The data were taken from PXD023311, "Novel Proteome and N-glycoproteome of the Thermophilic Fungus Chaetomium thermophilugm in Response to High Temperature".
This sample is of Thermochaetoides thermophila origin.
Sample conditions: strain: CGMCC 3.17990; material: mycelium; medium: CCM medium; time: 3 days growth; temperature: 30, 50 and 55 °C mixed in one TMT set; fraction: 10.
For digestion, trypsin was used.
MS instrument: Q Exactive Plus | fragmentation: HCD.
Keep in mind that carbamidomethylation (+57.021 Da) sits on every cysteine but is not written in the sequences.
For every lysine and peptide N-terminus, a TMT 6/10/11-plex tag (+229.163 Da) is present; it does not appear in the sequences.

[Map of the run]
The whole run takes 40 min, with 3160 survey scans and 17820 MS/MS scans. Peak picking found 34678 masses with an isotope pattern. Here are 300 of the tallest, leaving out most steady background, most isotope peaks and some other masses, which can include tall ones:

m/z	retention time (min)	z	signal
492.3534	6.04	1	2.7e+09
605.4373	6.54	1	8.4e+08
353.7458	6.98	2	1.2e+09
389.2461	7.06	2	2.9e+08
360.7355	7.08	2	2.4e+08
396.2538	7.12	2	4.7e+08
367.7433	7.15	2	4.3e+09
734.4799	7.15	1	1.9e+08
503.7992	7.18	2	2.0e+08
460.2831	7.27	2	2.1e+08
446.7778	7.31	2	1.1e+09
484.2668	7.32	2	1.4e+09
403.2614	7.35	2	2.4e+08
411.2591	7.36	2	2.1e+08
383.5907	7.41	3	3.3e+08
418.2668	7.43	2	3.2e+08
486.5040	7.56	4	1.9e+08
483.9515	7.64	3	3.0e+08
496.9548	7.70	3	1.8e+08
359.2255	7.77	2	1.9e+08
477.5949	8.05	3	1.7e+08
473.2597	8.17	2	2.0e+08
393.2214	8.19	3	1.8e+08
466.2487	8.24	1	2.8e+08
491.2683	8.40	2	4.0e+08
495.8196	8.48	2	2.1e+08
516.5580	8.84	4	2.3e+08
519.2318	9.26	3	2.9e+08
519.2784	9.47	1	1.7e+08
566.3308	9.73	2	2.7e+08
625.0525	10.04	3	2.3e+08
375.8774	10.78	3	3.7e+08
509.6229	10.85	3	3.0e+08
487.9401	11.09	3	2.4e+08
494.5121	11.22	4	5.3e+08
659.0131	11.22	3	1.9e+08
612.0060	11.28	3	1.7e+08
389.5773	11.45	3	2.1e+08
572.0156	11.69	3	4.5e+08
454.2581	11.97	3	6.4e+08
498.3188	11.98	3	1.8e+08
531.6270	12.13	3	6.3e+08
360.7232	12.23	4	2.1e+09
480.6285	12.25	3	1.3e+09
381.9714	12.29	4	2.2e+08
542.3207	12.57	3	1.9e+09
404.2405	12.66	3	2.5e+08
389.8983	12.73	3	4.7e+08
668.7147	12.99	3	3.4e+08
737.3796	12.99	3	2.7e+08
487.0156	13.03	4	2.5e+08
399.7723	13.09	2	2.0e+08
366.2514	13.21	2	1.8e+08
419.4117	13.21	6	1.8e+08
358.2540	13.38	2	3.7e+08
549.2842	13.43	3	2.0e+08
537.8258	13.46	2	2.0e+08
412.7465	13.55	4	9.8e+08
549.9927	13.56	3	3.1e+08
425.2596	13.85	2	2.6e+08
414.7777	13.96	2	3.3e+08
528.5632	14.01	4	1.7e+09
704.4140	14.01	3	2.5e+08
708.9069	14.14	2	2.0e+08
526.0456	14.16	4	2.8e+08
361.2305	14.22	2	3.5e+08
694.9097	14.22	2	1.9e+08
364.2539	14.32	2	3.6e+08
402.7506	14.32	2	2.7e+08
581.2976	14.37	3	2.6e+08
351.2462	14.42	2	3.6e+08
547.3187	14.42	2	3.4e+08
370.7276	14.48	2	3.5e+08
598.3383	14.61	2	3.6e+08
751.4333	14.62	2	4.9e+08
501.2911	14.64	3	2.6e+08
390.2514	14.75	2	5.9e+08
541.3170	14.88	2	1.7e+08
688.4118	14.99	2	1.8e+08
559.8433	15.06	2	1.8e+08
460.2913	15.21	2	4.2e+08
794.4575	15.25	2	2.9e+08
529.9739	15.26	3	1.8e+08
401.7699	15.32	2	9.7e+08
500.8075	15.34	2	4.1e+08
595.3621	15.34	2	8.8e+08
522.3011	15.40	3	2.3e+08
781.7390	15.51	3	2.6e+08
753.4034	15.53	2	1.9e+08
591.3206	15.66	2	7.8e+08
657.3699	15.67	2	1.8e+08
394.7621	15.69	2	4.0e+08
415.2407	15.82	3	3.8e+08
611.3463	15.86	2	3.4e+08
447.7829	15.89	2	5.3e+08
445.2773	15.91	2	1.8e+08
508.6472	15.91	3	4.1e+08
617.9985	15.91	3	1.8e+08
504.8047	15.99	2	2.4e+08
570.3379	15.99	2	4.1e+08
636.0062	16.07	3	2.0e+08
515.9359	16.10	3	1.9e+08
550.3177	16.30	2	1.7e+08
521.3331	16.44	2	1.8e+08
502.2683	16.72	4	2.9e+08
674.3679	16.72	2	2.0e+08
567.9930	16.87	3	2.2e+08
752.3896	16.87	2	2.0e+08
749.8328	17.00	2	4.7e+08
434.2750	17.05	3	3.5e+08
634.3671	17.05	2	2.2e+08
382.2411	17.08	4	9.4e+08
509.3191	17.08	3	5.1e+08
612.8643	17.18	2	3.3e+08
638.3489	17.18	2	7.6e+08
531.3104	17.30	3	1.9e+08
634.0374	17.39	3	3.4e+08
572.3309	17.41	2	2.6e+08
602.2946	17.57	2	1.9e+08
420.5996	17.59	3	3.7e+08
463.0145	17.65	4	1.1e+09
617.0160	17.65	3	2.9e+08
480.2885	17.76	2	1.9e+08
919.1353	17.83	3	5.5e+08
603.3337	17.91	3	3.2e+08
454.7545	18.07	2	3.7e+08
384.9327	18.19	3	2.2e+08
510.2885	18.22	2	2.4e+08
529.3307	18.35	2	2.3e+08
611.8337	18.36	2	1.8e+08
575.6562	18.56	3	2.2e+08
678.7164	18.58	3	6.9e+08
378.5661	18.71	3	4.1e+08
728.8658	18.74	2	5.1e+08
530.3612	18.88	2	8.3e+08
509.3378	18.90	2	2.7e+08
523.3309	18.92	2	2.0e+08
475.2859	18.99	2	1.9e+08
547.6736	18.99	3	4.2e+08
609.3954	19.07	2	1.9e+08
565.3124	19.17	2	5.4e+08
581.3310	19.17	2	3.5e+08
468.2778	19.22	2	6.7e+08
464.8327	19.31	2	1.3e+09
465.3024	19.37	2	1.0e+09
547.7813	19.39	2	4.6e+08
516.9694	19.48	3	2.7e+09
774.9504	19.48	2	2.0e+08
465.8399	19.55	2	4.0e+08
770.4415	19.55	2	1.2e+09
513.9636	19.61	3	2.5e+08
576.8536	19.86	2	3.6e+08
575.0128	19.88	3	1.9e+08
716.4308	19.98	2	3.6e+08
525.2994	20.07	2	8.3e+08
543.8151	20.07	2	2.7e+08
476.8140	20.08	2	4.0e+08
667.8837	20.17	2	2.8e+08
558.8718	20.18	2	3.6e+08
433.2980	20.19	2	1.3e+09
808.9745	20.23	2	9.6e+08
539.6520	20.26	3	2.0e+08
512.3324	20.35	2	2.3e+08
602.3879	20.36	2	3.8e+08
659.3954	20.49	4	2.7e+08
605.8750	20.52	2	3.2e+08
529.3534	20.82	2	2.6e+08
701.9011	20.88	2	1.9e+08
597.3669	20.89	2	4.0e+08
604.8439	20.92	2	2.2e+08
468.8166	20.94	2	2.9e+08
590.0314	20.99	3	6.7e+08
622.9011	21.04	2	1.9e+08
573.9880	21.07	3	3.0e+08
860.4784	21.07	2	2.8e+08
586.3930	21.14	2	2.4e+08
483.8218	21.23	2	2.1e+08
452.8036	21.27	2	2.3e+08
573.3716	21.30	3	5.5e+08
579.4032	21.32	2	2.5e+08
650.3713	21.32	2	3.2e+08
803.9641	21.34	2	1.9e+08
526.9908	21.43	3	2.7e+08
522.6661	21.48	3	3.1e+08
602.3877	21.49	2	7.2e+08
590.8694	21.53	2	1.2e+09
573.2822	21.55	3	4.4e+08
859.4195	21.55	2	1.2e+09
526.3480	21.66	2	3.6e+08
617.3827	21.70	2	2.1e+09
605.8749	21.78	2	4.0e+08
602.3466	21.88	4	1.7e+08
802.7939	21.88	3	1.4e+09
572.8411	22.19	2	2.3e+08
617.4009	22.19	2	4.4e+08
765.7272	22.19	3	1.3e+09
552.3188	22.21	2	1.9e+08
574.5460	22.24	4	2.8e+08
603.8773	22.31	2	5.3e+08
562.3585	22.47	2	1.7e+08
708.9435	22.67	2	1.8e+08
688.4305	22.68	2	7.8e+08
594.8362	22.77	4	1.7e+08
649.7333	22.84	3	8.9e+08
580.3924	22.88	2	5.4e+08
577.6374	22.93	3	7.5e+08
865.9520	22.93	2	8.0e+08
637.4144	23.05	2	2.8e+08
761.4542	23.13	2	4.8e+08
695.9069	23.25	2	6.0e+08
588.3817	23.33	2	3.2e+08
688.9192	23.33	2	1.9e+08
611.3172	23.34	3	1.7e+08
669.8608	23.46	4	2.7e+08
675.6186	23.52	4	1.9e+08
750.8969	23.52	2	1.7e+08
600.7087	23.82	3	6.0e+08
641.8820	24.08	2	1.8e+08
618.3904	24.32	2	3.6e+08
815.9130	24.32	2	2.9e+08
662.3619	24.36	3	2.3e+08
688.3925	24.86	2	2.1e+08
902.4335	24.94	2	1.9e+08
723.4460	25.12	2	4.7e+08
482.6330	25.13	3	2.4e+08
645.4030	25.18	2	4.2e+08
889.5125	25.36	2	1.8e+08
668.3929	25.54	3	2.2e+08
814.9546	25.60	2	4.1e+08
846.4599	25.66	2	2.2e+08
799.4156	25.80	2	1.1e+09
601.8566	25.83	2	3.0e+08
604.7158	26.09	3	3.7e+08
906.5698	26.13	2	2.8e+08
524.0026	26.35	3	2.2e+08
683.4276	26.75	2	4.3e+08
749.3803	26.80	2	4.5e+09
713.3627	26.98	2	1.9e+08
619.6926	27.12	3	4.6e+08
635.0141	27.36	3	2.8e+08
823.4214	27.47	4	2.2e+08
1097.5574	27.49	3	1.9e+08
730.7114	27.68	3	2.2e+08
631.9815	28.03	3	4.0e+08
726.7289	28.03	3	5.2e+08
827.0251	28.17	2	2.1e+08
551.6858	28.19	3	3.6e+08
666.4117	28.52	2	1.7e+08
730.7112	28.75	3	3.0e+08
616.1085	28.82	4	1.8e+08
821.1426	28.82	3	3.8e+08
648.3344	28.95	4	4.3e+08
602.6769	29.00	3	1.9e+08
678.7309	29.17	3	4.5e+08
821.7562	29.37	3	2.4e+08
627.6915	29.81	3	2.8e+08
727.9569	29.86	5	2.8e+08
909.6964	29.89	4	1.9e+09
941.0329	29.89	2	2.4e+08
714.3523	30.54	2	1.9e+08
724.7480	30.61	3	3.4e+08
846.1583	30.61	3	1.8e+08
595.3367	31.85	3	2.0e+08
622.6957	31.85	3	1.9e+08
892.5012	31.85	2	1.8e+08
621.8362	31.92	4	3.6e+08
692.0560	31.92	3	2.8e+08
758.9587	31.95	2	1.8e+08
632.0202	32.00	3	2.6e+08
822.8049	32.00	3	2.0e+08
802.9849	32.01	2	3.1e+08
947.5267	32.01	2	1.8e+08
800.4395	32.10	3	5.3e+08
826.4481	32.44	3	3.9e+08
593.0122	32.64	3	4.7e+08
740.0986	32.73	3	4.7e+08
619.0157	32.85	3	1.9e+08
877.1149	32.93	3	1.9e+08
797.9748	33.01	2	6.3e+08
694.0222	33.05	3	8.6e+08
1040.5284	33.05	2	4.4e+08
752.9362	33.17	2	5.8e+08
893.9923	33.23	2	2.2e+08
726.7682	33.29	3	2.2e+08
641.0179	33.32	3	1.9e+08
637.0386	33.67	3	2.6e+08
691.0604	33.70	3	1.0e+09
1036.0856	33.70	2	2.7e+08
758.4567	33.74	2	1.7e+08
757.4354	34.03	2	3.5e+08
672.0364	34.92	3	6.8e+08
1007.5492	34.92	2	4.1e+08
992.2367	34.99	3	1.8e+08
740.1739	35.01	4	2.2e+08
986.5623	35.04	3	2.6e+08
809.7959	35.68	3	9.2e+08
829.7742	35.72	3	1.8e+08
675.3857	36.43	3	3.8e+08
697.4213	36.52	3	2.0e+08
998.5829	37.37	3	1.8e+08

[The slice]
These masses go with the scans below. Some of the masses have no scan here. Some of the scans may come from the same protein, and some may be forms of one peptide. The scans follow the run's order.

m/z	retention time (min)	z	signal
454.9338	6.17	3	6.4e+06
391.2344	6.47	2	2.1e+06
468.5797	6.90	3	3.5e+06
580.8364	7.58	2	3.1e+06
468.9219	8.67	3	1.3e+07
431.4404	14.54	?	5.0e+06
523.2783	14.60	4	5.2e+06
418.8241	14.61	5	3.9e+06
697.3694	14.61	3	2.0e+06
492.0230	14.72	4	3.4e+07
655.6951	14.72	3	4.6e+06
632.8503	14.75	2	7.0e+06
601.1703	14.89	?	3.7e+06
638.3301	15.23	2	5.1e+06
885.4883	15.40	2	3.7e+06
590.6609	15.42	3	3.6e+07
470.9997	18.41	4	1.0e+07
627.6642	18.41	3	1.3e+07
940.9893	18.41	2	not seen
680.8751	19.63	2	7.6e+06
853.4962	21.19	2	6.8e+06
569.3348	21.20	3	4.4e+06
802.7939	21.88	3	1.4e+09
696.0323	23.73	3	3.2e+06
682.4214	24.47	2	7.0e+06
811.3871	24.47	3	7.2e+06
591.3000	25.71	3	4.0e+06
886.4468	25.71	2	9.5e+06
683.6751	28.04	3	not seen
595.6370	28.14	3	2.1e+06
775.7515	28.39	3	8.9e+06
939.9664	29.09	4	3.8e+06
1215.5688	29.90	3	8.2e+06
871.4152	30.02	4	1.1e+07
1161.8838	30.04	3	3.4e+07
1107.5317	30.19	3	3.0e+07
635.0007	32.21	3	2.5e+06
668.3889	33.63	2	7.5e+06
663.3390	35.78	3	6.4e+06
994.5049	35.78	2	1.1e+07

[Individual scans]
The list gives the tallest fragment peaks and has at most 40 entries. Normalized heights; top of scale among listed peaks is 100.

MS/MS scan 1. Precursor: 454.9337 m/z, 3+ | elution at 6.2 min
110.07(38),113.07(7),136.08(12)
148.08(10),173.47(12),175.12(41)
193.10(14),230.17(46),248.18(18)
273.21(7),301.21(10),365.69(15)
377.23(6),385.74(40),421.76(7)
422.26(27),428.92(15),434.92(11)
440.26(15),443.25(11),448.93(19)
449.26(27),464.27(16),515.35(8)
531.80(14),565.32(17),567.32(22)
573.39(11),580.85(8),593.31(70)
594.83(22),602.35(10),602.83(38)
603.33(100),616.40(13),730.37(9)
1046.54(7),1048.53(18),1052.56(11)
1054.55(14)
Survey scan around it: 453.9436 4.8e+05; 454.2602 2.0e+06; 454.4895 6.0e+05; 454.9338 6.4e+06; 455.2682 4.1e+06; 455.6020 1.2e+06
Best candidate: AYEHTKR, 98%
What each peak is: {"175.12": "y1+", "385.74": "y4++", "531.80": "y6++", "301.21": "b1+", "464.27": "b2+", "593.31": "b3+", "730.37": "b4+", "365.69": "b4++", "515.35": "y2-NH3+", "616.40": "y3-NH3+", "377.23": "y4-NH3++", "273.21": "a1+", "565.32": "a3+", "448.93": "p-H2O+++", "449.26": "p-NH3+++", "110.07": "H immonium", "136.08": "Y immonium", "230.17": "whole tag"}

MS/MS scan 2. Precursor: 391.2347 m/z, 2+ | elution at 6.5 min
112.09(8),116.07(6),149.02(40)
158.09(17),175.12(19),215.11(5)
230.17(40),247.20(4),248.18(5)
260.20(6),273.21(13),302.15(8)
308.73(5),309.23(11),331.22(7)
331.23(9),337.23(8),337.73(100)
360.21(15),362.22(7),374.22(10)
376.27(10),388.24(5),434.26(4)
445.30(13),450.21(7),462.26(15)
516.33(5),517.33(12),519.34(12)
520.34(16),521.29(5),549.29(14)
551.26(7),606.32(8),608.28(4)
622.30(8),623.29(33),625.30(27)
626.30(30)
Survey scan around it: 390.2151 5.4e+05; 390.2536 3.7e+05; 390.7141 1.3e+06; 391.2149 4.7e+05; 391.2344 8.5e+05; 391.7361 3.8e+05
Best candidate: no peptide assigned

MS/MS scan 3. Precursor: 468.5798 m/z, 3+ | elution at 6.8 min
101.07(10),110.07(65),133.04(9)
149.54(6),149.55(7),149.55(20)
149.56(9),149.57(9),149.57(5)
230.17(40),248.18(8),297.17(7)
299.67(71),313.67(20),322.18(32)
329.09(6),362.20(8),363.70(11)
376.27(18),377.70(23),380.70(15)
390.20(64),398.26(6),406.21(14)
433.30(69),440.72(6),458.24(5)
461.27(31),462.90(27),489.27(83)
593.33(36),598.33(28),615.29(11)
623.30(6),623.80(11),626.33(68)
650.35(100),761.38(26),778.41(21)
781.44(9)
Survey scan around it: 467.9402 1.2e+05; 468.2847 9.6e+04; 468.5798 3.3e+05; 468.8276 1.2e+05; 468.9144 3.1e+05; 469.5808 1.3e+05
Best candidate: CVHQGCGK, 99%
What each peak is: {"376.27": "y1+", "433.30": "y2+", "593.33": "y3+", "297.17": "y3++", "650.35": "y4+", "778.41": "y5+", "458.24": "y6++", "390.20": "b1+", "489.27": "b2+", "626.33": "b3+", "313.67": "b3++", "377.70": "b4++", "406.21": "b5++", "761.38": "y5-NH3+", "362.20": "a1+", "461.27": "a2+", "598.33": "a3+", "462.90": "p-NH3+++", "101.07": "Q immonium", "110.07": "H immonium", "133.04": "C(cam) immonium", "230.17": "whole tag"}

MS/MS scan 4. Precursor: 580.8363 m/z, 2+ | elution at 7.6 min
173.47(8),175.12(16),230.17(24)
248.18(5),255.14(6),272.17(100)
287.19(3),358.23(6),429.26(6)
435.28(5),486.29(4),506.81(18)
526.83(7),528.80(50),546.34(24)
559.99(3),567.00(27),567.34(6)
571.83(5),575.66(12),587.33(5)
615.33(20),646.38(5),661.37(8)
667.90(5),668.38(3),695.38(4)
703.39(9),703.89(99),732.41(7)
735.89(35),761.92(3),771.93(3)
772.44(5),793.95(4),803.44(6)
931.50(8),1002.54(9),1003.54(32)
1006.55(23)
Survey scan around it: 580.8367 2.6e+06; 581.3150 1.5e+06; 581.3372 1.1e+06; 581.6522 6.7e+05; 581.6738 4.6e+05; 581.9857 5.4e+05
Best candidate: no peptide assigned

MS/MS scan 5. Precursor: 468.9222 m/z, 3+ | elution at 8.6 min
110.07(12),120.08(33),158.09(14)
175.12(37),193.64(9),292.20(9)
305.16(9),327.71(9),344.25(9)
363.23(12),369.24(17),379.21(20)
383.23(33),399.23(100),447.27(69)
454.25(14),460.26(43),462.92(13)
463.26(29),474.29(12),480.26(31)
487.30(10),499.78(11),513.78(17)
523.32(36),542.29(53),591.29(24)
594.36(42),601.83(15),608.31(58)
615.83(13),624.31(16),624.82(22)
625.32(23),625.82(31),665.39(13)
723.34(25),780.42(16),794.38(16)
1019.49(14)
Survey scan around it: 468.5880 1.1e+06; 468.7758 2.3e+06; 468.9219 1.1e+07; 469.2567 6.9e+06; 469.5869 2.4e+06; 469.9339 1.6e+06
Best candidate: RPGAADQTGFR, 99%
What each peak is: {"175.12": "y1+", "379.21": "y3+", "480.26": "y4+", "608.31": "y5+", "723.34": "y6+", "794.38": "y7+", "1019.49": "y10+", "193.64": "b1++", "399.23": "b6++", "463.26": "b7++", "513.78": "b8++", "542.29": "b9++", "615.83": "b10++", "158.09": "y1-NH3+", "305.16": "y2-NH3+", "591.29": "y5-NH3+", "523.32": "b3-NH3+", "594.36": "b4-NH3+", "665.39": "b5-NH3+", "780.42": "b6-NH3+", "454.25": "b7-H2O++", "462.92": "p-H2O+++", "120.08": "F immonium"}

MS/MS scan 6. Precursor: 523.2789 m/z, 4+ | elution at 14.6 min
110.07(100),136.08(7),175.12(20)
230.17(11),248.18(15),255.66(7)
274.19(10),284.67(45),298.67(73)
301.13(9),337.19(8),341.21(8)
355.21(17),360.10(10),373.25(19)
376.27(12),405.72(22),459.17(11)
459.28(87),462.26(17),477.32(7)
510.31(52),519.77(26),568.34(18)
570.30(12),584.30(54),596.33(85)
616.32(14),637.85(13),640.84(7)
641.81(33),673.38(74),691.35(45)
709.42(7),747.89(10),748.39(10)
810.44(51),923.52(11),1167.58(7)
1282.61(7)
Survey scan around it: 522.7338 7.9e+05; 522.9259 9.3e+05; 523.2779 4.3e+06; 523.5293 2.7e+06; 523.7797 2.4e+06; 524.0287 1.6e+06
Best candidate: TAGHIVDDEIHYHVVR, 99%
What each peak is: {"175.12": "y1+", "274.19": "y2+", "373.25": "y3+", "510.31": "y4+", "255.66": "y4++", "673.38": "y5+", "337.19": "y5++", "810.44": "y6+", "405.72": "y6++", "1282.61": "y10+", "641.81": "y10++", "691.35": "y11++", "747.89": "y12++", "459.28": "b3+", "596.33": "b4+", "298.67": "b4++", "709.42": "b5+", "355.21": "b5++", "923.52": "b7+", "462.26": "b7++", "519.77": "b8++", "1167.58": "b9+", "584.30": "b9++", "640.84": "b10++", "568.34": "a4+", "301.13": "int(HY)", "360.10": "int(DDE)", "459.17": "int(VDDE)", "110.07": "H immonium", "136.08": "Y immonium", "230.17": "whole tag", "748.39": "y12++ isotope"}

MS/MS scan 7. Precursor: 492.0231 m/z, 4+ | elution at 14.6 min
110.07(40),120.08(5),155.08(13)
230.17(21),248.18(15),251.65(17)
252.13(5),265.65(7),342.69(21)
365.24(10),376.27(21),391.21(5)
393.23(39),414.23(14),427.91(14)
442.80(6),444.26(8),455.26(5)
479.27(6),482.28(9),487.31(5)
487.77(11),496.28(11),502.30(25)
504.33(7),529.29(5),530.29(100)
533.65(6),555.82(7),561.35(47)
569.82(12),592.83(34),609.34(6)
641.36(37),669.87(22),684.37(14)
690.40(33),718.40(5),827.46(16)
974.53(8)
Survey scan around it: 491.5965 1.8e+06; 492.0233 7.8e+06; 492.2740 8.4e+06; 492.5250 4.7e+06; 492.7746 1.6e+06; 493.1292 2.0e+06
Best candidate: YHPGPPIFHEGQK, 99%
What each peak is: {"376.27": "y1+", "504.33": "y2+", "561.35": "y3+", "690.40": "y4+", "827.46": "y5+", "414.23": "y5++", "974.53": "y6+", "487.77": "y6++", "592.83": "y8++", "641.36": "y9++", "427.91": "y9+++", "669.87": "y10++", "718.40": "y11++", "479.27": "y11+++", "393.23": "b1+", "530.29": "b2+", "265.65": "b2++", "684.37": "b4+", "342.69": "b4++", "391.21": "b5++", "496.28": "b7++", "569.82": "b8++", "487.31": "y2-NH3+", "609.34": "b3-H2O+", "365.24": "a1+", "502.30": "a2+", "155.08": "int(PG)", "252.13": "int(PGP)", "455.26": "int(PPIF)", "110.07": "H immonium", "120.08": "F immonium", "230.17": "whole tag"}

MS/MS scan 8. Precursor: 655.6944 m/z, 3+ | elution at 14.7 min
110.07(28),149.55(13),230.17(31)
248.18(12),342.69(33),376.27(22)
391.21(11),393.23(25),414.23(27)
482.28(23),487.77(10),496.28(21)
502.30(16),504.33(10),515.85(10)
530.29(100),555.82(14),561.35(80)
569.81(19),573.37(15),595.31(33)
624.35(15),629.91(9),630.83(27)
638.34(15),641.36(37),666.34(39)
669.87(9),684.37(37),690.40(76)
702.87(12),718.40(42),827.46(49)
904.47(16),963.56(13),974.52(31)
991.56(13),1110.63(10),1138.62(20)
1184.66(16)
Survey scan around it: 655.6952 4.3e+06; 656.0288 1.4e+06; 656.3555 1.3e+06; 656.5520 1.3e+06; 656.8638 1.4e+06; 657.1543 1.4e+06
Same neutral mass as scan 7, at another charge and at about the same time. The peaks in common include scan 7's y4+, y5+, y5++, y6+, y6++, y9++, y10++ and y11++.
Best candidate: YHPGPPIFHEGQK, 99%
What each peak is: {"376.27": "y1+", "504.33": "y2+", "561.35": "y3+", "690.40": "y4+", "827.46": "y5+", "414.23": "y5++", "974.52": "y6+", "487.77": "y6++", "1184.66": "y8+", "641.36": "y9++", "669.87": "y10++", "718.40": "y11++", "393.23": "b1+", "530.29": "b2+", "684.37": "b4+", "342.69": "b4++", "391.21": "b5++", "991.56": "b7+", "496.28": "b7++", "1138.62": "b8+", "569.81": "b8++", "638.34": "b9++", "702.87": "b10++", "502.30": "a2+", "963.56": "a7+", "1110.63": "a8+", "110.07": "H immonium", "230.17": "whole tag"}

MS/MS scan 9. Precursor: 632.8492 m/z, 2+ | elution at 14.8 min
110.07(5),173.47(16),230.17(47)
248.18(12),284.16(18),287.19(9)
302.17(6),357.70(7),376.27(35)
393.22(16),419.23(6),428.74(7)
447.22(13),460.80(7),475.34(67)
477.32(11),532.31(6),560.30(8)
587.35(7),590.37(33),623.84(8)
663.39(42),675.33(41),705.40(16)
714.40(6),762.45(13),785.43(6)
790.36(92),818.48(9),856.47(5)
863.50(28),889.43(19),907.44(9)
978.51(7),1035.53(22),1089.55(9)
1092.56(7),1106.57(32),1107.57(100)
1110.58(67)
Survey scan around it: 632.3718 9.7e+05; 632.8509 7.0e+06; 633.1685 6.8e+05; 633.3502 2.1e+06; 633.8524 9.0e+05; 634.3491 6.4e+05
Best candidate: GCIN[Deamidated]DVK, 99%
What each peak is: {"376.27": "y1+", "475.34": "y2+", "590.37": "y3+", "705.40": "y4+", "818.48": "y5+", "978.51": "y6+", "287.19": "b1+", "447.22": "b2+", "560.30": "b3+", "675.33": "b4+", "790.36": "b5+", "889.43": "b6+", "419.23": "a2+", "532.31": "a3+", "623.84": "p-H2O++", "230.17": "whole tag"}

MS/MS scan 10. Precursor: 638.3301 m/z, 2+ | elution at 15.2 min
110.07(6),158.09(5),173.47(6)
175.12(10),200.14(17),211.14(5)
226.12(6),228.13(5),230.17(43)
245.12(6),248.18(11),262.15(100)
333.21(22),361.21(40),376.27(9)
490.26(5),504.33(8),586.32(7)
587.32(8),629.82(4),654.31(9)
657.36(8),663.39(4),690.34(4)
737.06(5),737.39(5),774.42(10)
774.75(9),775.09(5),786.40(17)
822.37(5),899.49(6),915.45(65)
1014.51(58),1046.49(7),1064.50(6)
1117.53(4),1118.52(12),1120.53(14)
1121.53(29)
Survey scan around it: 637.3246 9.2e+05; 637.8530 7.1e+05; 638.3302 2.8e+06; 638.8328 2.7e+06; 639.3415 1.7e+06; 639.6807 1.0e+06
Best candidate: MPQAELDSR, 99%
What each peak is: {"175.12": "y1+", "262.15": "y2+", "490.26": "y4+", "690.34": "y6+", "915.45": "y8+", "361.21": "b1+", "586.32": "b3+", "657.36": "b4+", "786.40": "b5+", "899.49": "b6+", "1014.51": "b7+", "158.09": "y1-NH3+", "245.12": "y2-NH3+", "333.21": "a1+", "629.82": "p-NH3++", "226.12": "int(PQ)", "654.31": "int(PQAELD)", "230.17": "whole tag"}

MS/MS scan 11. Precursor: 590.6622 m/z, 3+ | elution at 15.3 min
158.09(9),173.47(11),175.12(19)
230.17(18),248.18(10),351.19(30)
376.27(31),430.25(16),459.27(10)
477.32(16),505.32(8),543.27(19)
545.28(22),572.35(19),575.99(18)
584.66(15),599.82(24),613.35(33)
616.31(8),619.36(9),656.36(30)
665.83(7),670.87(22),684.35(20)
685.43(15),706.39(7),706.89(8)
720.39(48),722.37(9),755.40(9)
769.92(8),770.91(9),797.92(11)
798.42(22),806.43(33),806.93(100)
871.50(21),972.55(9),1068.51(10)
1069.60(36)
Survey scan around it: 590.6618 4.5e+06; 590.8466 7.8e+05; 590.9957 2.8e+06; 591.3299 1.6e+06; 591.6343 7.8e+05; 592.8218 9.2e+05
Best candidate: AEDRPTGEILQVGR, 99%
What each peak is: {"175.12": "y1+", "459.27": "y4+", "572.35": "y5+", "685.43": "y6+", "871.50": "y8+", "972.55": "y9+", "1069.60": "y10+", "613.35": "y11++", "670.87": "y12++", "430.25": "b2+", "545.28": "b3+", "351.19": "b4++", "798.42": "b5+", "543.27": "b8++", "599.82": "b9++", "656.36": "b10++", "720.39": "b11++", "769.92": "b12++", "158.09": "y1-NH3+", "684.35": "b4-NH3+", "1068.51": "b8-NH3+", "584.66": "p-H2O+++", "230.17": "whole tag"}

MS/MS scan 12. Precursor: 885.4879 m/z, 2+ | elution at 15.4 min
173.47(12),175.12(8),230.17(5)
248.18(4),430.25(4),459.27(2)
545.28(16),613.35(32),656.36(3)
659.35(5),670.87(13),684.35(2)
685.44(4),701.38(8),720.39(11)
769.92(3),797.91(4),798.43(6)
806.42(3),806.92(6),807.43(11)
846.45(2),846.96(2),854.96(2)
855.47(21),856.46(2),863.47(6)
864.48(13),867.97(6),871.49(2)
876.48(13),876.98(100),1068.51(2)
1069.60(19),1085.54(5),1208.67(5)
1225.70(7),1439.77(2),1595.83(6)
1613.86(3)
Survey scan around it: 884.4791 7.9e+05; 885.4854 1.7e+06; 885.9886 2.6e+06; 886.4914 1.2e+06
Same neutral mass as scan 11, at another charge and at about the same time. Recurring here: that scan's b12++, y1+, y4+, y6+, y8+, y10+, y11++ and y12++.
Best candidate: AEDRPTGEILQVGR, 99%
What each peak is: {"175.12": "y1+", "459.27": "y4+", "685.44": "y6+", "871.49": "y8+", "1069.60": "y10+", "1225.70": "y11+", "613.35": "y11++", "670.87": "y12++", "430.25": "b2+", "545.28": "b3+", "701.38": "b4+", "798.43": "b5+", "1085.54": "b8+", "656.36": "b10++", "1439.77": "b11+", "720.39": "b11++", "769.92": "b12++", "1208.67": "y11-NH3+", "684.35": "b4-NH3+", "1068.51": "b8-NH3+", "876.48": "p-H2O++", "876.98": "p-NH3++", "230.17": "whole tag"}

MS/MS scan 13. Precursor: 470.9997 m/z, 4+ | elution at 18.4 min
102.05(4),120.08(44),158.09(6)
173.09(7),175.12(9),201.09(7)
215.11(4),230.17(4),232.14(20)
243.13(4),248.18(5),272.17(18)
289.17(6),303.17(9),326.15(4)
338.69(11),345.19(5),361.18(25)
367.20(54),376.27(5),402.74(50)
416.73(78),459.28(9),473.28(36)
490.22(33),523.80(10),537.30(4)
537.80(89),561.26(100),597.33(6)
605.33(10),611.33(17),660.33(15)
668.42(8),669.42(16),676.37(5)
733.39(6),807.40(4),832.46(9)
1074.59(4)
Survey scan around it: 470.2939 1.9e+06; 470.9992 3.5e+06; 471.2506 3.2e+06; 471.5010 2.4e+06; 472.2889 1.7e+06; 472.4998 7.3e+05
Best candidate: HTHAGVLEFVAEEGR, 99%
What each peak is: {"175.12": "y1+", "232.14": "y2+", "361.18": "y3+", "490.22": "y4+", "561.26": "y5+", "660.33": "y6+", "807.40": "y7+", "605.33": "b3+", "303.17": "b3++", "676.37": "b4+", "338.69": "b4++", "733.39": "b5+", "367.20": "b5++", "832.46": "b6+", "416.73": "b6++", "473.28": "b7++", "1074.59": "b8+", "537.80": "b8++", "611.33": "b9++", "158.09": "y1-NH3+", "215.11": "y2-NH3+", "173.09": "int(AE-CO)", "201.09": "int(AE)", "243.13": "int(LE)", "102.05": "E immonium", "120.08": "F immonium", "230.17": "whole tag"}

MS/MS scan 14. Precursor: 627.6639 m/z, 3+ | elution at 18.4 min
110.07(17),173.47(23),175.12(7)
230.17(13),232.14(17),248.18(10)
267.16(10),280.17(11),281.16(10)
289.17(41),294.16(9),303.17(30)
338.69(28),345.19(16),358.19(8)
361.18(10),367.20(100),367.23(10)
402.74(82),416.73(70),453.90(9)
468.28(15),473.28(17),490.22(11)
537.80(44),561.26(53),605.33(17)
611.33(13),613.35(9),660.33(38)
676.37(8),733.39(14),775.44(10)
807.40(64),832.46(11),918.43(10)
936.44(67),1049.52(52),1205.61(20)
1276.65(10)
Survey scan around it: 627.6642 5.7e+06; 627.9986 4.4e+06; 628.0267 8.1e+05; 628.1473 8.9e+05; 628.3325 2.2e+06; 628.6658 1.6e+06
Same neutral mass as scan 13, in a different charge state and at about the same time. Recurring here: that scan's b9++, y1+, y2+, y3+, y4+, y5+, y6+ and y7+.
Best candidate: HTHAGVLEFVAEEGR, 99%
What each peak is: {"175.12": "y1+", "232.14": "y2+", "361.18": "y3+", "490.22": "y4+", "561.26": "y5+", "660.33": "y6+", "807.40": "y7+", "936.44": "y8+", "1049.52": "y9+", "1205.61": "y11+", "1276.65": "y12+", "367.23": "b1+", "468.28": "b2+", "605.33": "b3+", "303.17": "b3++", "676.37": "b4+", "338.69": "b4++", "733.39": "b5+", "367.20": "b5++", "832.46": "b6+", "416.73": "b6++", "473.28": "b7++", "537.80": "b8++", "611.33": "b9++", "918.43": "y8-H2O+", "294.16": "b3-H2O++", "358.19": "b5-H2O++", "110.07": "H immonium", "230.17": "whole tag"}

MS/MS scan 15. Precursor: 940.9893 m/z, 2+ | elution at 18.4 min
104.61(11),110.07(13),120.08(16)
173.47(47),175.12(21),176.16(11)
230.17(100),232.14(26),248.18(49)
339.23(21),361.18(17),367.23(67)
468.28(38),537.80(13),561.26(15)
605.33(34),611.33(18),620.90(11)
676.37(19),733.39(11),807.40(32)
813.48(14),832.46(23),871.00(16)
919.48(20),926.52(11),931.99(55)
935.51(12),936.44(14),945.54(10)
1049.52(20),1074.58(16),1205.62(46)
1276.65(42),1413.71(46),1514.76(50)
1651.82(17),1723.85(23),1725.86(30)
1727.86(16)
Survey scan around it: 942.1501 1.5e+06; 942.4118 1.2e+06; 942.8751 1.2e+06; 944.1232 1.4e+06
Same neutral mass as scan 13, in a different charge state and at about the same time. The peaks in common include that scan's b8+, b8++, b9++, y1+, y2+, y3+, y5+ and y7+.
Best candidate: HTHAGVLEFVAEEGR, 99%
What each peak is: {"175.12": "y1+", "232.14": "y2+", "361.18": "y3+", "561.26": "y5+", "807.40": "y7+", "936.44": "y8+", "1049.52": "y9+", "1205.62": "y11+", "1276.65": "y12+", "1413.71": "y13+", "1514.76": "y14+", "367.23": "b1+", "468.28": "b2+", "605.33": "b3+", "676.37": "b4+", "733.39": "b5+", "832.46": "b6+", "945.54": "b7+", "1074.58": "b8+", "537.80": "b8++", "611.33": "b9++", "339.23": "a1+", "931.99": "p-H2O++", "110.07": "H immonium", "120.08": "F immonium", "230.17": "whole tag"}

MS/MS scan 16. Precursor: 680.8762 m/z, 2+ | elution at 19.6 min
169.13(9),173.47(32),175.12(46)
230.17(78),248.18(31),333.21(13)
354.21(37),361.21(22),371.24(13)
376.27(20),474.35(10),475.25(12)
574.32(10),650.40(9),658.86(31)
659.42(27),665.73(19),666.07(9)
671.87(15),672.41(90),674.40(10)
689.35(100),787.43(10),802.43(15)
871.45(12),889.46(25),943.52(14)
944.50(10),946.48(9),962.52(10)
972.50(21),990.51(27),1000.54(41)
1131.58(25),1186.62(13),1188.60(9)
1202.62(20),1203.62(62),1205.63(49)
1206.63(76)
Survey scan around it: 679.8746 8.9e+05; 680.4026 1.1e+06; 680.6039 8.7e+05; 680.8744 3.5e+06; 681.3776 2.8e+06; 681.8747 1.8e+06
Best candidate: MGGVDLSTPVR, 99%
What each peak is: {"175.12": "y1+", "371.24": "y3+", "672.41": "y6+", "787.43": "y7+", "943.52": "y9+", "1000.54": "y10+", "361.21": "b1+", "475.25": "b3+", "574.32": "b4+", "689.35": "b5+", "802.43": "b6+", "889.46": "b7+", "990.51": "b8+", "354.21": "y3-NH3+", "871.45": "b7-H2O+", "972.50": "b8-H2O+", "333.21": "a1+", "962.52": "a8+", "671.87": "p-H2O++", "230.17": "whole tag"}

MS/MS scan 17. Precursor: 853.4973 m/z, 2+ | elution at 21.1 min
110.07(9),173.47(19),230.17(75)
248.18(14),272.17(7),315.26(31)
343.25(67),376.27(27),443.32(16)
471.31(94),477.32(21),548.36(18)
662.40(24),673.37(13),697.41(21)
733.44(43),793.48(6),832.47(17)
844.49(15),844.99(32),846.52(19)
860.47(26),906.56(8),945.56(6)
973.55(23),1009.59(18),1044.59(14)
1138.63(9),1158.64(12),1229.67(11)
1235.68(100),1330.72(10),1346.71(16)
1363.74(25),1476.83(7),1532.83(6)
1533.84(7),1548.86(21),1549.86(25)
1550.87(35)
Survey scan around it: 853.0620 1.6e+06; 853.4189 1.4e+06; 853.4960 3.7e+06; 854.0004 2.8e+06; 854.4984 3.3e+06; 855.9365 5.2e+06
Best candidate: IQPEYIANATK, 99%
What each peak is: {"376.27": "y1+", "477.32": "y2+", "548.36": "y3+", "662.40": "y4+", "733.44": "y5+", "846.52": "y6+", "1009.59": "y7+", "1138.63": "y8+", "1235.68": "y9+", "1363.74": "y10+", "343.25": "b1+", "471.31": "b2+", "697.41": "b4+", "860.47": "b5+", "973.55": "b6+", "1044.59": "b7+", "1158.64": "b8+", "1229.67": "b9+", "1330.72": "b10+", "1346.71": "y10-NH3+", "673.37": "y10-H2O++", "315.26": "a1+", "443.32": "a2+", "832.47": "a5+", "945.56": "a6+", "844.49": "p-H2O++", "844.99": "p-NH3++", "230.17": "whole tag"}

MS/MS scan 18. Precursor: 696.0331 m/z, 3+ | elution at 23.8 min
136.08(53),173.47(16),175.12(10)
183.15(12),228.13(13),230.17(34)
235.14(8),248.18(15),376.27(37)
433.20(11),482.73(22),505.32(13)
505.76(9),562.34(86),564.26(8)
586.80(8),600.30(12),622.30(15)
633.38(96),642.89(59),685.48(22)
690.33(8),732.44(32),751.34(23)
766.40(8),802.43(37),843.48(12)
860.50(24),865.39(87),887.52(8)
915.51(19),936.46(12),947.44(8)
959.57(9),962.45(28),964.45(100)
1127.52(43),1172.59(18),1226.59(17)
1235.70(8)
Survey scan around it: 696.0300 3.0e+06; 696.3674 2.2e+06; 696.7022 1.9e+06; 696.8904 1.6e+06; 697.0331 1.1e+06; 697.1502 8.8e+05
Best candidate: DNYENVYVQVAGEK, 99%
What each peak is: {"376.27": "y1+", "505.32": "y2+", "562.34": "y3+", "633.38": "y4+", "732.44": "y5+", "860.50": "y6+", "959.57": "y7+", "622.30": "b3+", "751.34": "b4+", "865.39": "b5+", "964.45": "b6+", "1127.52": "b7+", "1226.59": "b8+", "843.48": "y6-NH3+", "936.46": "a6+", "228.13": "int(VQ)", "136.08": "Y immonium", "230.17": "whole tag"}

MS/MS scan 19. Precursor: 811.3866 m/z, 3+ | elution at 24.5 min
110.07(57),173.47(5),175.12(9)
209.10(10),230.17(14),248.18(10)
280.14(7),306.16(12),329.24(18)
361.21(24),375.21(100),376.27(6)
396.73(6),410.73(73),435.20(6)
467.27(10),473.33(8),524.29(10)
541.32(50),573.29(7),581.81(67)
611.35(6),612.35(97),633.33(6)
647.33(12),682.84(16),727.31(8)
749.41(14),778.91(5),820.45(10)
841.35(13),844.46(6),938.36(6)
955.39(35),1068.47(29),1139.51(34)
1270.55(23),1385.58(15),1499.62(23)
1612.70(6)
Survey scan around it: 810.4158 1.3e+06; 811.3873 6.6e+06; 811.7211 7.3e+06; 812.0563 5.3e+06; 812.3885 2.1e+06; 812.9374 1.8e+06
Best candidate: VPDAHAINDMALNNYEEMR, 99%
What each peak is: {"175.12": "y1+", "306.16": "y2+", "435.20": "y3+", "727.31": "y5+", "841.35": "y6+", "955.39": "y7+", "1068.47": "y8+", "1139.51": "y9+", "1270.55": "y10+", "1385.58": "y11+", "1499.62": "y12+", "1612.70": "y13+", "329.24": "b1+", "541.32": "b3+", "612.35": "b4+", "749.41": "b5+", "375.21": "b5++", "820.45": "b6+", "410.73": "b6++", "467.27": "b7++", "524.29": "b8++", "581.81": "b9++", "647.33": "b10++", "682.84": "b11++", "938.36": "y7-NH3+", "573.29": "b9-NH3++", "209.10": "int(AH)", "280.14": "int(AHA)", "110.07": "H immonium", "230.17": "whole tag"}

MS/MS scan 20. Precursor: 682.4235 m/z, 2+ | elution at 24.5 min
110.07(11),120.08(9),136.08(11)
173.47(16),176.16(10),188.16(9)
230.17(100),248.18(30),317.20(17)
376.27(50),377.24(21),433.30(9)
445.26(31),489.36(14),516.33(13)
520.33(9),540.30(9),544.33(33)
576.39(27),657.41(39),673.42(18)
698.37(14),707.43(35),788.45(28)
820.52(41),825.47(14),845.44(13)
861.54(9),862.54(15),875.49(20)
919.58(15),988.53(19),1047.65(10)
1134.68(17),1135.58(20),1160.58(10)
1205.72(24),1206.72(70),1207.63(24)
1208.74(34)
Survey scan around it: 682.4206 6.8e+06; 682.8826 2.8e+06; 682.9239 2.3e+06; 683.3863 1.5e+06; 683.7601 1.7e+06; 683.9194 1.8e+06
Best candidate: SQVLMSLK, 99%
What each peak is: {"376.27": "y1+", "489.36": "y2+", "576.39": "y3+", "707.43": "y4+", "820.52": "y5+", "919.58": "y6+", "1047.65": "y7+", "317.20": "b1+", "445.26": "b2+", "544.33": "b3+", "657.41": "b4+", "788.45": "b5+", "875.49": "b6+", "516.33": "a3+", "673.42": "p-H2O++", "230.17": "whole tag"}

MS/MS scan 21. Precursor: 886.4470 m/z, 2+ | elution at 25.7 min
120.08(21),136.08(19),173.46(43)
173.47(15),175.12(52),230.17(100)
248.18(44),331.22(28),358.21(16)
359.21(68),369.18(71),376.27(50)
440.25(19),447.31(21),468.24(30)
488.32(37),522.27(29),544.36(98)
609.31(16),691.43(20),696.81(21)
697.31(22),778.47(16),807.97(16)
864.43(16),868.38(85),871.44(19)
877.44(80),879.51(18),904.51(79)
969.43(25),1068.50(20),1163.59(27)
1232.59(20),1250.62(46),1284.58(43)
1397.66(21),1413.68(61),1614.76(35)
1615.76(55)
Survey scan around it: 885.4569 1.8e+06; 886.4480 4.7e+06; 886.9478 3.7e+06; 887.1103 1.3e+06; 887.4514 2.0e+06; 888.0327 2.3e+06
Best candidate: EYSGSDTVSELLSR, 99%
What each peak is: {"175.12": "y1+", "488.32": "y4+", "904.51": "y8+", "1163.59": "y11+", "1250.62": "y12+", "1413.68": "y13+", "359.21": "b1+", "522.27": "b2+", "609.31": "b3+", "868.38": "b6+", "969.43": "b7+", "1068.50": "b8+", "1284.58": "b10+", "1397.66": "b11+", "358.21": "y3-NH3+", "331.22": "a1+", "877.44": "p-H2O++", "136.08": "Y immonium", "230.17": "whole tag"}

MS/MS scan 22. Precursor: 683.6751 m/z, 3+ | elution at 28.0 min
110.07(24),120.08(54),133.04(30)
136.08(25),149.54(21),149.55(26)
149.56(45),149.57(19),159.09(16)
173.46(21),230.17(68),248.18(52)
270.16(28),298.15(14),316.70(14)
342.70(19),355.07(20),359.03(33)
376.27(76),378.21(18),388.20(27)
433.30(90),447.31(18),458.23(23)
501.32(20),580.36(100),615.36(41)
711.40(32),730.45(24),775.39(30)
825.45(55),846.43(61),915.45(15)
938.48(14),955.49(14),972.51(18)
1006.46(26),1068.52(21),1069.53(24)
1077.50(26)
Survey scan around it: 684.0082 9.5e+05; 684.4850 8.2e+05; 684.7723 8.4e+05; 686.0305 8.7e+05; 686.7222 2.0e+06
Best candidate: ATVNCACAFNMFGK, 99%
What each peak is: {"376.27": "y1+", "433.30": "y2+", "580.36": "y3+", "711.40": "y4+", "825.45": "y5+", "972.51": "y6+", "501.32": "b3+", "615.36": "b4+", "775.39": "b5+", "846.43": "b6+", "1006.46": "b7+", "1077.50": "b8+", "955.49": "y6-NH3+", "120.08": "F immonium", "133.04": "C(cam) immonium", "230.17": "whole tag"}

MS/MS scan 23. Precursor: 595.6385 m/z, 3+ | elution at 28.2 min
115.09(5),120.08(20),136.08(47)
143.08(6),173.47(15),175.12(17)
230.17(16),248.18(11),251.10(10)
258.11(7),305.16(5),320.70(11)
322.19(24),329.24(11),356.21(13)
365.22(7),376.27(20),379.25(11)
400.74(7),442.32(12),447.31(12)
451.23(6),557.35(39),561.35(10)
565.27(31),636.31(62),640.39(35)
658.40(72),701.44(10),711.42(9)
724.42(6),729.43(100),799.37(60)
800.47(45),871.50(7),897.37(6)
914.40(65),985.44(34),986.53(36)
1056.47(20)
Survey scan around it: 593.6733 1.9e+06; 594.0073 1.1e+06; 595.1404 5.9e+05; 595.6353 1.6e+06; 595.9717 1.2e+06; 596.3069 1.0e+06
Best candidate: VLDTAAADYANEFR, 99%
What each peak is: {"175.12": "y1+", "322.19": "y2+", "451.23": "y3+", "565.27": "y4+", "636.31": "y5+", "799.37": "y6+", "914.40": "y7+", "985.44": "y8+", "1056.47": "y9+", "329.24": "b1+", "442.32": "b2+", "557.35": "b3+", "658.40": "b4+", "729.43": "b5+", "800.47": "b6+", "871.50": "b7+", "986.53": "b8+", "305.16": "y2-NH3+", "897.37": "y7-NH3+", "640.39": "b4-H2O+", "711.42": "b5-H2O+", "701.44": "a5+", "115.09": "int(AA-CO)", "143.08": "int(AA)", "258.11": "int(AAD)", "120.08": "F immonium", "136.08": "Y immonium", "230.17": "whole tag"}

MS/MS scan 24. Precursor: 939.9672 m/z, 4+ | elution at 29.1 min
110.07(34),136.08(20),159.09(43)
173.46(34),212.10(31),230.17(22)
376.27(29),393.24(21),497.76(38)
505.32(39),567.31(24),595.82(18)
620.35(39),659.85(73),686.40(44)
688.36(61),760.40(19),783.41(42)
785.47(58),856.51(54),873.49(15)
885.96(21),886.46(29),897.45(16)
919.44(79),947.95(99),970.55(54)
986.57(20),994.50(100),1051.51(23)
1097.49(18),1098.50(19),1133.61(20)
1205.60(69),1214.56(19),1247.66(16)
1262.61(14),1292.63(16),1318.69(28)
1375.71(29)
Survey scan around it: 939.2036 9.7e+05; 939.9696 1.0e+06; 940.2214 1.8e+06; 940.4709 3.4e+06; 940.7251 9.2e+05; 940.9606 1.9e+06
Best candidate: none found

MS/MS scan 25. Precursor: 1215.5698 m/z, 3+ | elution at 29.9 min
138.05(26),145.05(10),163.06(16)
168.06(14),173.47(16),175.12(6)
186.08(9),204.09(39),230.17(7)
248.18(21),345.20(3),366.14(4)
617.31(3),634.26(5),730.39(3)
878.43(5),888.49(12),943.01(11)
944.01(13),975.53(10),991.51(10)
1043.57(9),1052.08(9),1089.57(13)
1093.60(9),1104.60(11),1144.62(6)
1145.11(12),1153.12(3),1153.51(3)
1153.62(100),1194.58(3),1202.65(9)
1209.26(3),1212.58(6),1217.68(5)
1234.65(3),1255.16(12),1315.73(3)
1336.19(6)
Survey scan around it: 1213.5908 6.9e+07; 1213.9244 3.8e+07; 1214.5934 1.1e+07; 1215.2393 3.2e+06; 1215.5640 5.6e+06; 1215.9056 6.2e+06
Best candidate: N[Glycan:HexNAc2Hex7]TTELILNSPNIEIFR selected as M+1, 90%
What each peak is: {"175.12": "y1+", "888.49": "y7+", "975.53": "y8+", "1089.57": "y9+", "1202.65": "y10+", "1315.73": "y11+", "138.05": "oxonium HexNAc fragment", "168.06": "oxonium HexNAc-2H2O", "186.08": "oxonium HexNAc-H2O", "204.09": "oxonium HexNAc", "366.14": "oxonium HexHexNAc", "1052.08": "Y0++", "1153.62": "Y1++", "1255.16": "Y2++", "1336.19": "Y3++", "230.17": "whole tag"}

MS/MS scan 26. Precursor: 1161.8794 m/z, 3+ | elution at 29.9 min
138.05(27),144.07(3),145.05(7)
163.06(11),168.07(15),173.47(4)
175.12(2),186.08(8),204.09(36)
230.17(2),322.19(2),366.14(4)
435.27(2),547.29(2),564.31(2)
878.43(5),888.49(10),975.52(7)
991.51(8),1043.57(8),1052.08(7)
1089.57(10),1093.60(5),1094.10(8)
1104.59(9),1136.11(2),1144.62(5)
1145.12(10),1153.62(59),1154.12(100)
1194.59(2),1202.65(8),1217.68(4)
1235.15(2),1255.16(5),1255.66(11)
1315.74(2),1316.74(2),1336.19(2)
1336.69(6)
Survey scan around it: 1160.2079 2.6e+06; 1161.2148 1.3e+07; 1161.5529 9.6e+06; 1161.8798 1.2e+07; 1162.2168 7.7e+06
Best candidate: N[Glycan:HexNAc2Hex6]TTELILNSPNIEIFR selected as M+2, 90%
What each peak is: {"175.12": "y1+", "322.19": "y2+", "435.27": "y3+", "564.31": "y4+", "888.49": "y7+", "975.52": "y8+", "1089.57": "y9+", "1202.65": "y10+", "1315.74": "y11+", "547.29": "y4-NH3+", "138.05": "oxonium HexNAc fragment", "144.07": "oxonium HexNAc fragment", "168.07": "oxonium HexNAc-2H2O", "186.08": "oxonium HexNAc-H2O", "204.09": "oxonium HexNAc", "366.14": "oxonium HexHexNAc", "1052.08": "Y0++", "1153.62": "Y1++", "1255.16": "Y2++", "1336.19": "Y3++", "230.17": "whole tag", "1154.12": "Y1++ isotope", "1255.66": "Y2++ isotope", "1316.74": "y11+ isotope", "1336.69": "Y3++ isotope"}

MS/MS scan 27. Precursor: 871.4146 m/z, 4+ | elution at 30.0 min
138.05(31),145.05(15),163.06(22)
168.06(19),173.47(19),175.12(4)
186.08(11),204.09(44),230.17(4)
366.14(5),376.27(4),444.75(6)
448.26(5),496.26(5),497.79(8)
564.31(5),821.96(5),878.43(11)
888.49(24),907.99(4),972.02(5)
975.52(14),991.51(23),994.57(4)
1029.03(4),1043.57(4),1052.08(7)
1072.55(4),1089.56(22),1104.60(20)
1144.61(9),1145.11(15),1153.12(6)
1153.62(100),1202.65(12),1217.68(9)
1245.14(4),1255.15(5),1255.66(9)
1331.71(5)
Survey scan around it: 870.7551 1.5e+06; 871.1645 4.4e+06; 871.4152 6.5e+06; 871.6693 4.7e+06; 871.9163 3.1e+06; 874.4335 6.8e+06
Best candidate: N[Glycan:HexNAc2Hex6]TTELILNSPNIEIFR selected as M+1, 90%
What each peak is: {"175.12": "y1+", "564.31": "y4+", "888.49": "y7+", "444.75": "y7++", "975.52": "y8+", "1089.56": "y9+", "1202.65": "y10+", "1072.55": "y9-NH3+", "138.05": "oxonium HexNAc fragment", "168.06": "oxonium HexNAc-2H2O", "186.08": "oxonium HexNAc-H2O", "204.09": "oxonium HexNAc", "366.14": "oxonium HexHexNAc", "1052.08": "Y0++", "1153.62": "Y1++", "1255.15": "Y2++", "230.17": "whole tag", "1255.66": "Y2++ isotope"}

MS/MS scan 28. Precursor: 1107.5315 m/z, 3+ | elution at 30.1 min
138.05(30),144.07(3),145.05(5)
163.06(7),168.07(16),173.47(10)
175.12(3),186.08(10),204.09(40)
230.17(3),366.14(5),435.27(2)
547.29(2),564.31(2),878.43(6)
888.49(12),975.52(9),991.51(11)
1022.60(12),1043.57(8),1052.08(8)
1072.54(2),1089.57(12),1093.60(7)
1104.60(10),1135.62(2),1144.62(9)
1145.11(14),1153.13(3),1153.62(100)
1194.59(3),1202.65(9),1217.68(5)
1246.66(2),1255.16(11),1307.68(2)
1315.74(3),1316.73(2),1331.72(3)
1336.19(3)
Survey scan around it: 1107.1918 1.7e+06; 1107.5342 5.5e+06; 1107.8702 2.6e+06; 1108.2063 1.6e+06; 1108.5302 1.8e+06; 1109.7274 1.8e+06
Best candidate: N[Glycan:HexNAc2Hex5]TTELILNSPNIEIFR selected as M+1, 90%
What each peak is: {"175.12": "y1+", "435.27": "y3+", "564.31": "y4+", "888.49": "y7+", "975.52": "y8+", "1089.57": "y9+", "1202.65": "y10+", "1315.74": "y11+", "547.29": "y4-NH3+", "1072.54": "y9-NH3+", "138.05": "oxonium HexNAc fragment", "144.07": "oxonium HexNAc fragment", "168.07": "oxonium HexNAc-2H2O", "186.08": "oxonium HexNAc-H2O", "204.09": "oxonium HexNAc", "366.14": "oxonium HexHexNAc", "1052.08": "Y0++", "1153.62": "Y1++", "1255.16": "Y2++", "1336.19": "Y3++", "230.17": "whole tag"}

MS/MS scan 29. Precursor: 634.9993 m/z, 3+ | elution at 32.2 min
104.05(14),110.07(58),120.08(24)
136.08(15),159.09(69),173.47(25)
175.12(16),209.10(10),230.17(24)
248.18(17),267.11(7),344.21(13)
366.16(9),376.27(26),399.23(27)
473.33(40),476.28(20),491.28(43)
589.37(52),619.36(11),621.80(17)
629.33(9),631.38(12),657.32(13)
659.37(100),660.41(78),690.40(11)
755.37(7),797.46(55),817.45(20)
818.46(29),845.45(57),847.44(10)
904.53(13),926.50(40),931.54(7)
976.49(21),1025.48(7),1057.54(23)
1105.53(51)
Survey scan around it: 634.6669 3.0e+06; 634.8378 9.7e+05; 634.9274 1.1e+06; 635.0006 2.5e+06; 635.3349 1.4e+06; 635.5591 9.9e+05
Best candidate: NFPAWMEHALTLSR selected as M+1, 99%
What each peak is: {"175.12": "y1+", "476.28": "y4+", "589.37": "y5+", "660.41": "y6+", "797.46": "y7+", "399.23": "y7++", "926.50": "y8+", "1057.54": "y9+", "344.21": "b1+", "491.28": "b2+", "659.37": "b4+", "845.45": "b5+", "976.49": "b6+", "1105.53": "b7+", "621.80": "b8++", "657.32": "b9++", "755.37": "b11-H2O++", "631.38": "a4+", "817.45": "a5+", "209.10": "int(HA)", "267.11": "int(EH)", "104.05": "M immonium", "110.07": "H immonium", "120.08": "F immonium", "159.09": "W immonium", "230.17": "whole tag", "818.46": "a5+ isotope"}

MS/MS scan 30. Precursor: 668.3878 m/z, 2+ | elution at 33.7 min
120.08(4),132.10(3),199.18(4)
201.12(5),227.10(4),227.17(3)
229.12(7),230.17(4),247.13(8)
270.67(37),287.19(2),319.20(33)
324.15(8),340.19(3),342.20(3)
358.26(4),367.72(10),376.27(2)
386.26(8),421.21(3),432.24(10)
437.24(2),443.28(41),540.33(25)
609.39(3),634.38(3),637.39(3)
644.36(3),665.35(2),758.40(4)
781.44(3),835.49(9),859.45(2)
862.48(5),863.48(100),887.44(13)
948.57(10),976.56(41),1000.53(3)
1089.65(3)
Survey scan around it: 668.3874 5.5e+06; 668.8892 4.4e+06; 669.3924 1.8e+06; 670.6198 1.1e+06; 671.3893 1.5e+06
Best candidate: GVGPPPELIDL, 99%
What each peak is: {"132.10": "y1+", "247.13": "y2+", "287.19": "b1+", "386.26": "b2+", "443.28": "b3+", "540.33": "b4+", "637.39": "b5+", "863.48": "b7+", "976.56": "b8+", "1089.65": "b9+", "229.12": "y2-H2O+", "342.20": "y3-H2O+", "358.26": "a2+", "609.39": "a5+", "835.49": "a7+", "948.57": "a8+", "199.18": "int(LI-CO)", "227.10": "int(PE)", "227.17": "int(LI)", "324.15": "int(PPE)", "340.19": "int(PEL)", "421.21": "int(PPPE)", "437.24": "int(PPEL)", "665.35": "int(PPELID)", "230.17": "whole tag"}

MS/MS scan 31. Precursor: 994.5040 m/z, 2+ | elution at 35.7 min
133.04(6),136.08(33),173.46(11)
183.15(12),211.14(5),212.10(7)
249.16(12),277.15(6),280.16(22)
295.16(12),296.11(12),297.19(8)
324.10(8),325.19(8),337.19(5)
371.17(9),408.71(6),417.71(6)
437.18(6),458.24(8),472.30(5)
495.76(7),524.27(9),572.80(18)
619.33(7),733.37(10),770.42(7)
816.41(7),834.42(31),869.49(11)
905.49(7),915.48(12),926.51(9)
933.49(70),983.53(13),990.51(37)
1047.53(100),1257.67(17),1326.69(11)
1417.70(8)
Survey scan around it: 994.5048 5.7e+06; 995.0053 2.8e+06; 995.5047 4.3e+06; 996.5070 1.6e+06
Best candidate: ELM[Oxidation]NTVGGPLCYIYI, 99%
What each peak is: {"295.16": "y2+", "472.30": "b2+", "619.33": "b3+", "733.37": "b4+", "834.42": "b5+", "933.49": "b6+", "990.51": "b7+", "1047.53": "b8+", "1257.67": "b10+", "1417.70": "b11+", "277.15": "y2-H2O+", "770.42": "b5-CH4SO+", "816.41": "b5-H2O+", "869.49": "b6-CH4SO+", "915.48": "b6-H2O+", "926.51": "b7-CH4SO+", "983.53": "b8-CH4SO+", "905.49": "a6+", "183.15": "int(PL-CO)", "211.14": "int(PL)", "212.10": "int(GGP)", "296.11": "int(CY-CO)", "324.10": "int(CY)", "325.19": "int(GGPL)", "371.17": "int(PLC)", "437.18": "int(LCY)", "133.04": "C(cam) immonium", "136.08": "Y immonium"}

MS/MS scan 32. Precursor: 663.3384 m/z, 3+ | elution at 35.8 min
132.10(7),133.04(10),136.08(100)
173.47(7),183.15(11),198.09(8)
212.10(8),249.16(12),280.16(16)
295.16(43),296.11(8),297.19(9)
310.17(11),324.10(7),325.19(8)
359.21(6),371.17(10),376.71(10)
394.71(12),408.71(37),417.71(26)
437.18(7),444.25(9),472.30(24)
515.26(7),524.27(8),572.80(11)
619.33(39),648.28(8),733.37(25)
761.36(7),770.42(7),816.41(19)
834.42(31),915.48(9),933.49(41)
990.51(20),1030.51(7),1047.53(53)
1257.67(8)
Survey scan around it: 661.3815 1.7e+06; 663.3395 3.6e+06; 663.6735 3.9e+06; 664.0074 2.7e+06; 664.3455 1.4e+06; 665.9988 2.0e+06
Same neutral mass as scan 31, at another charge and at about the same time. Recurring here: scan 31's b3+, b4+, b5+, b6+, b7+, b8+, b10+ and y2+.
Best candidate: ELM[Oxidation]NTVGGPLCYIYI, 99%
What each peak is: {"132.10": "y1+", "295.16": "y2+", "359.21": "b1+", "472.30": "b2+", "619.33": "b3+", "733.37": "b4+", "834.42": "b5+", "933.49": "b6+", "990.51": "b7+", "1047.53": "b8+", "1257.67": "b10+", "770.42": "b5-CH4SO+", "816.41": "b5-H2O+", "915.48": "b6-H2O+", "1030.51": "b8-NH3+", "212.10": "int(GGP)", "296.11": "int(CY-CO)", "324.10": "int(CY)", "325.19": "int(GGPL)", "371.17": "int(PLC)", "437.18": "int(LCY)", "133.04": "C(cam) immonium", "136.08": "Y immonium"}

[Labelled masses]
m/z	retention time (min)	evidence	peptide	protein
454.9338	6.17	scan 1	AYEHTKR	Peptidase C14 caspase domain-containing protein (G0SI51)
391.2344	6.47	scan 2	unlabelled	-
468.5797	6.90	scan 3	CVHQGCGK	Uncharacterized protein (G0SEX8)
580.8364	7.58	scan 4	unlabelled	-
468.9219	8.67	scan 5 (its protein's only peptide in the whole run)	RPGAADQTGFR	RING-type E3 ubiquitin transferase (G0RXT5) (rests on one peptide)
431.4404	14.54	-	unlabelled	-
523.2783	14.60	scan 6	TAGHIVDDEIHYHVVR	Peptidase C14 caspase domain-containing protein (G0SI51)
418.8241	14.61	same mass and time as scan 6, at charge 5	TAGHIVDDEIHYHVVR	Peptidase C14 caspase domain-containing protein (G0SI51)
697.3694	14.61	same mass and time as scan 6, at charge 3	TAGHIVDDEIHYHVVR	Peptidase C14 caspase domain-containing protein (G0SI51)
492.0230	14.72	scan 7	YHPGPPIFHEGQK	Uncharacterized protein (G0SEX8)
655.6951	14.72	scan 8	YHPGPPIFHEGQK	Uncharacterized protein (G0SEX8)
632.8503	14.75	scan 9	GCIN[Deamidated]DVK	Peptidase C14 caspase domain-containing protein (G0SI51)
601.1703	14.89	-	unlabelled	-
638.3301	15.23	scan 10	MPQAELDSR	Zinc finger domain-containing protein (G0S7M0)
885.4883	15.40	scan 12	AEDRPTGEILQVGR	Uncharacterized protein (G0SEX8)
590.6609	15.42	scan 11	AEDRPTGEILQVGR	Uncharacterized protein (G0SEX8)
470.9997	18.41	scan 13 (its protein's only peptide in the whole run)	HTHAGVLEFVAEEGR	Putative ubiquitin fusion degradation protein (G0RYC4) (rests on one peptide)
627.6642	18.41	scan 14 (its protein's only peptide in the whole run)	HTHAGVLEFVAEEGR	Putative ubiquitin fusion degradation protein (G0RYC4) (rests on one peptide)
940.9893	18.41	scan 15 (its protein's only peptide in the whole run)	HTHAGVLEFVAEEGR	Putative ubiquitin fusion degradation protein (G0RYC4) (rests on one peptide)
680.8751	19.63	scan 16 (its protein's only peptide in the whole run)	MGGVDLSTPVR	SRP9 domain-containing protein (G0SFJ6) (rests on one peptide)
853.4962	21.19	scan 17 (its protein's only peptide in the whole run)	IQPEYIANATK	Uncharacterized protein (G0SBX2) (rests on one peptide)
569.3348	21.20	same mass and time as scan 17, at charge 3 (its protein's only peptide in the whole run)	IQPEYIANATK	Uncharacterized protein (G0SBX2) (rests on one peptide)
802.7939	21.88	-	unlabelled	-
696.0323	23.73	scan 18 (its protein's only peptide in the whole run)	DNYENVYVQVAGEK	JmjC domain-containing protein (G0SGD7) (rests on one peptide)
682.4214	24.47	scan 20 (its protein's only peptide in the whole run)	SQVLMSLK	Uncharacterized protein (G0S5V6) (rests on one peptide)
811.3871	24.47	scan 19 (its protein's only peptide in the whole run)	VPDAHAINDMALNNYEEMR	BNA4 (rests on one peptide)
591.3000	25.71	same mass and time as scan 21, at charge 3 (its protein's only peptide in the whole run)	EYSGSDTVSELLSR	Uncharacterized protein (G0SEG8) (rests on one peptide)
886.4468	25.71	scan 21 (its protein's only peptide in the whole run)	EYSGSDTVSELLSR	Uncharacterized protein (G0SEG8) (rests on one peptide)
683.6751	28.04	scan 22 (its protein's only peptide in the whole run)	ATVNCACAFNMFGK	Putative rho1 guanine nucleotide exchange factor (G0S1F9) (rests on one peptide)
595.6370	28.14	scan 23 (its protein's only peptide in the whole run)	VLDTAAADYANEFR	Uncharacterized protein (G0S5S5) (rests on one peptide)
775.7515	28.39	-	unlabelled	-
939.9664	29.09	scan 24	unlabelled	-
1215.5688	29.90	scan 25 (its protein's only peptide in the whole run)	N[Glycan:HexNAc2Hex7]TTELILNSPNIEIFR selected as M+1	Tyrosinase copper-binding domain-containing protein (G0S2W4) (rests on one peptide)
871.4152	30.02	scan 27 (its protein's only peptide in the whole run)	N[Glycan:HexNAc2Hex6]TTELILNSPNIEIFR selected as M+1	Tyrosinase copper-binding domain-containing protein (G0S2W4) (rests on one peptide)
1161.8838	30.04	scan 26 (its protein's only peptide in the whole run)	N[Glycan:HexNAc2Hex6]TTELILNSPNIEIFR selected as M+2	Tyrosinase copper-binding domain-containing protein (G0S2W4) (rests on one peptide)
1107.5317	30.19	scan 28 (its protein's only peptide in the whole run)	N[Glycan:HexNAc2Hex5]TTELILNSPNIEIFR selected as M+1	Tyrosinase copper-binding domain-containing protein (G0S2W4) (rests on one peptide)
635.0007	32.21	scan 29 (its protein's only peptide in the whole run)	NFPAWMEHALTLSR selected as M+1	Uncharacterized protein (G0S5S5) (rests on one peptide)
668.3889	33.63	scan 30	GVGPPPELIDL	Zinc finger domain-containing protein (G0S7M0)
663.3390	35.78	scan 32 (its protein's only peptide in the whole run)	ELM[Oxidation]NTVGGPLCYIYI	Tyrosinase copper-binding domain-containing protein (G0S2W4) (rests on one peptide)
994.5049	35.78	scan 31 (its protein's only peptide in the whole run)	ELM[Oxidation]NTVGGPLCYIYI	Tyrosinase copper-binding domain-containing protein (G0S2W4) (rests on one peptide)

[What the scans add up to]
- Scans 1, 6 and 9: 3 peptides of Peptidase C14 caspase domain-containing protein (CTHT_0074520, G0SI51, Chaetomium thermophilum). These scans cover residues 135-141, 229-244 and 322-328 of its 412 residues.
- Scans 3, 7, 8, 11 and 12: 3 peptides of Uncharacterized protein (CTHT_0060070, G0SEX8, Chaetomium thermophilum). These scans cover residues 9-16, 27-39 and 322-335 of its 339 residues.
- Scans 10 and 30: 2 peptides of Zinc finger domain-containing protein (CTHT_0036810, G0S7M0, Chaetomium thermophilum). These scans cover residues 15-23 and 307-317 of its 317 residues.
- Scans 23 and 29: 2 peptides of Uncharacterized protein (CTHT_0033450, G0S5S5, Chaetomium thermophilum). These scans cover residues 418-431 and 513-526 of its 555 residues.
- Scans 25, 26, 27, 28, 31 and 32: 2 peptides of Tyrosinase copper-binding domain-containing protein (CTHT_0018720, G0S2W4, Chaetomium thermophilum). These scans cover residues 252-267 and 368-382 of its 382 residues.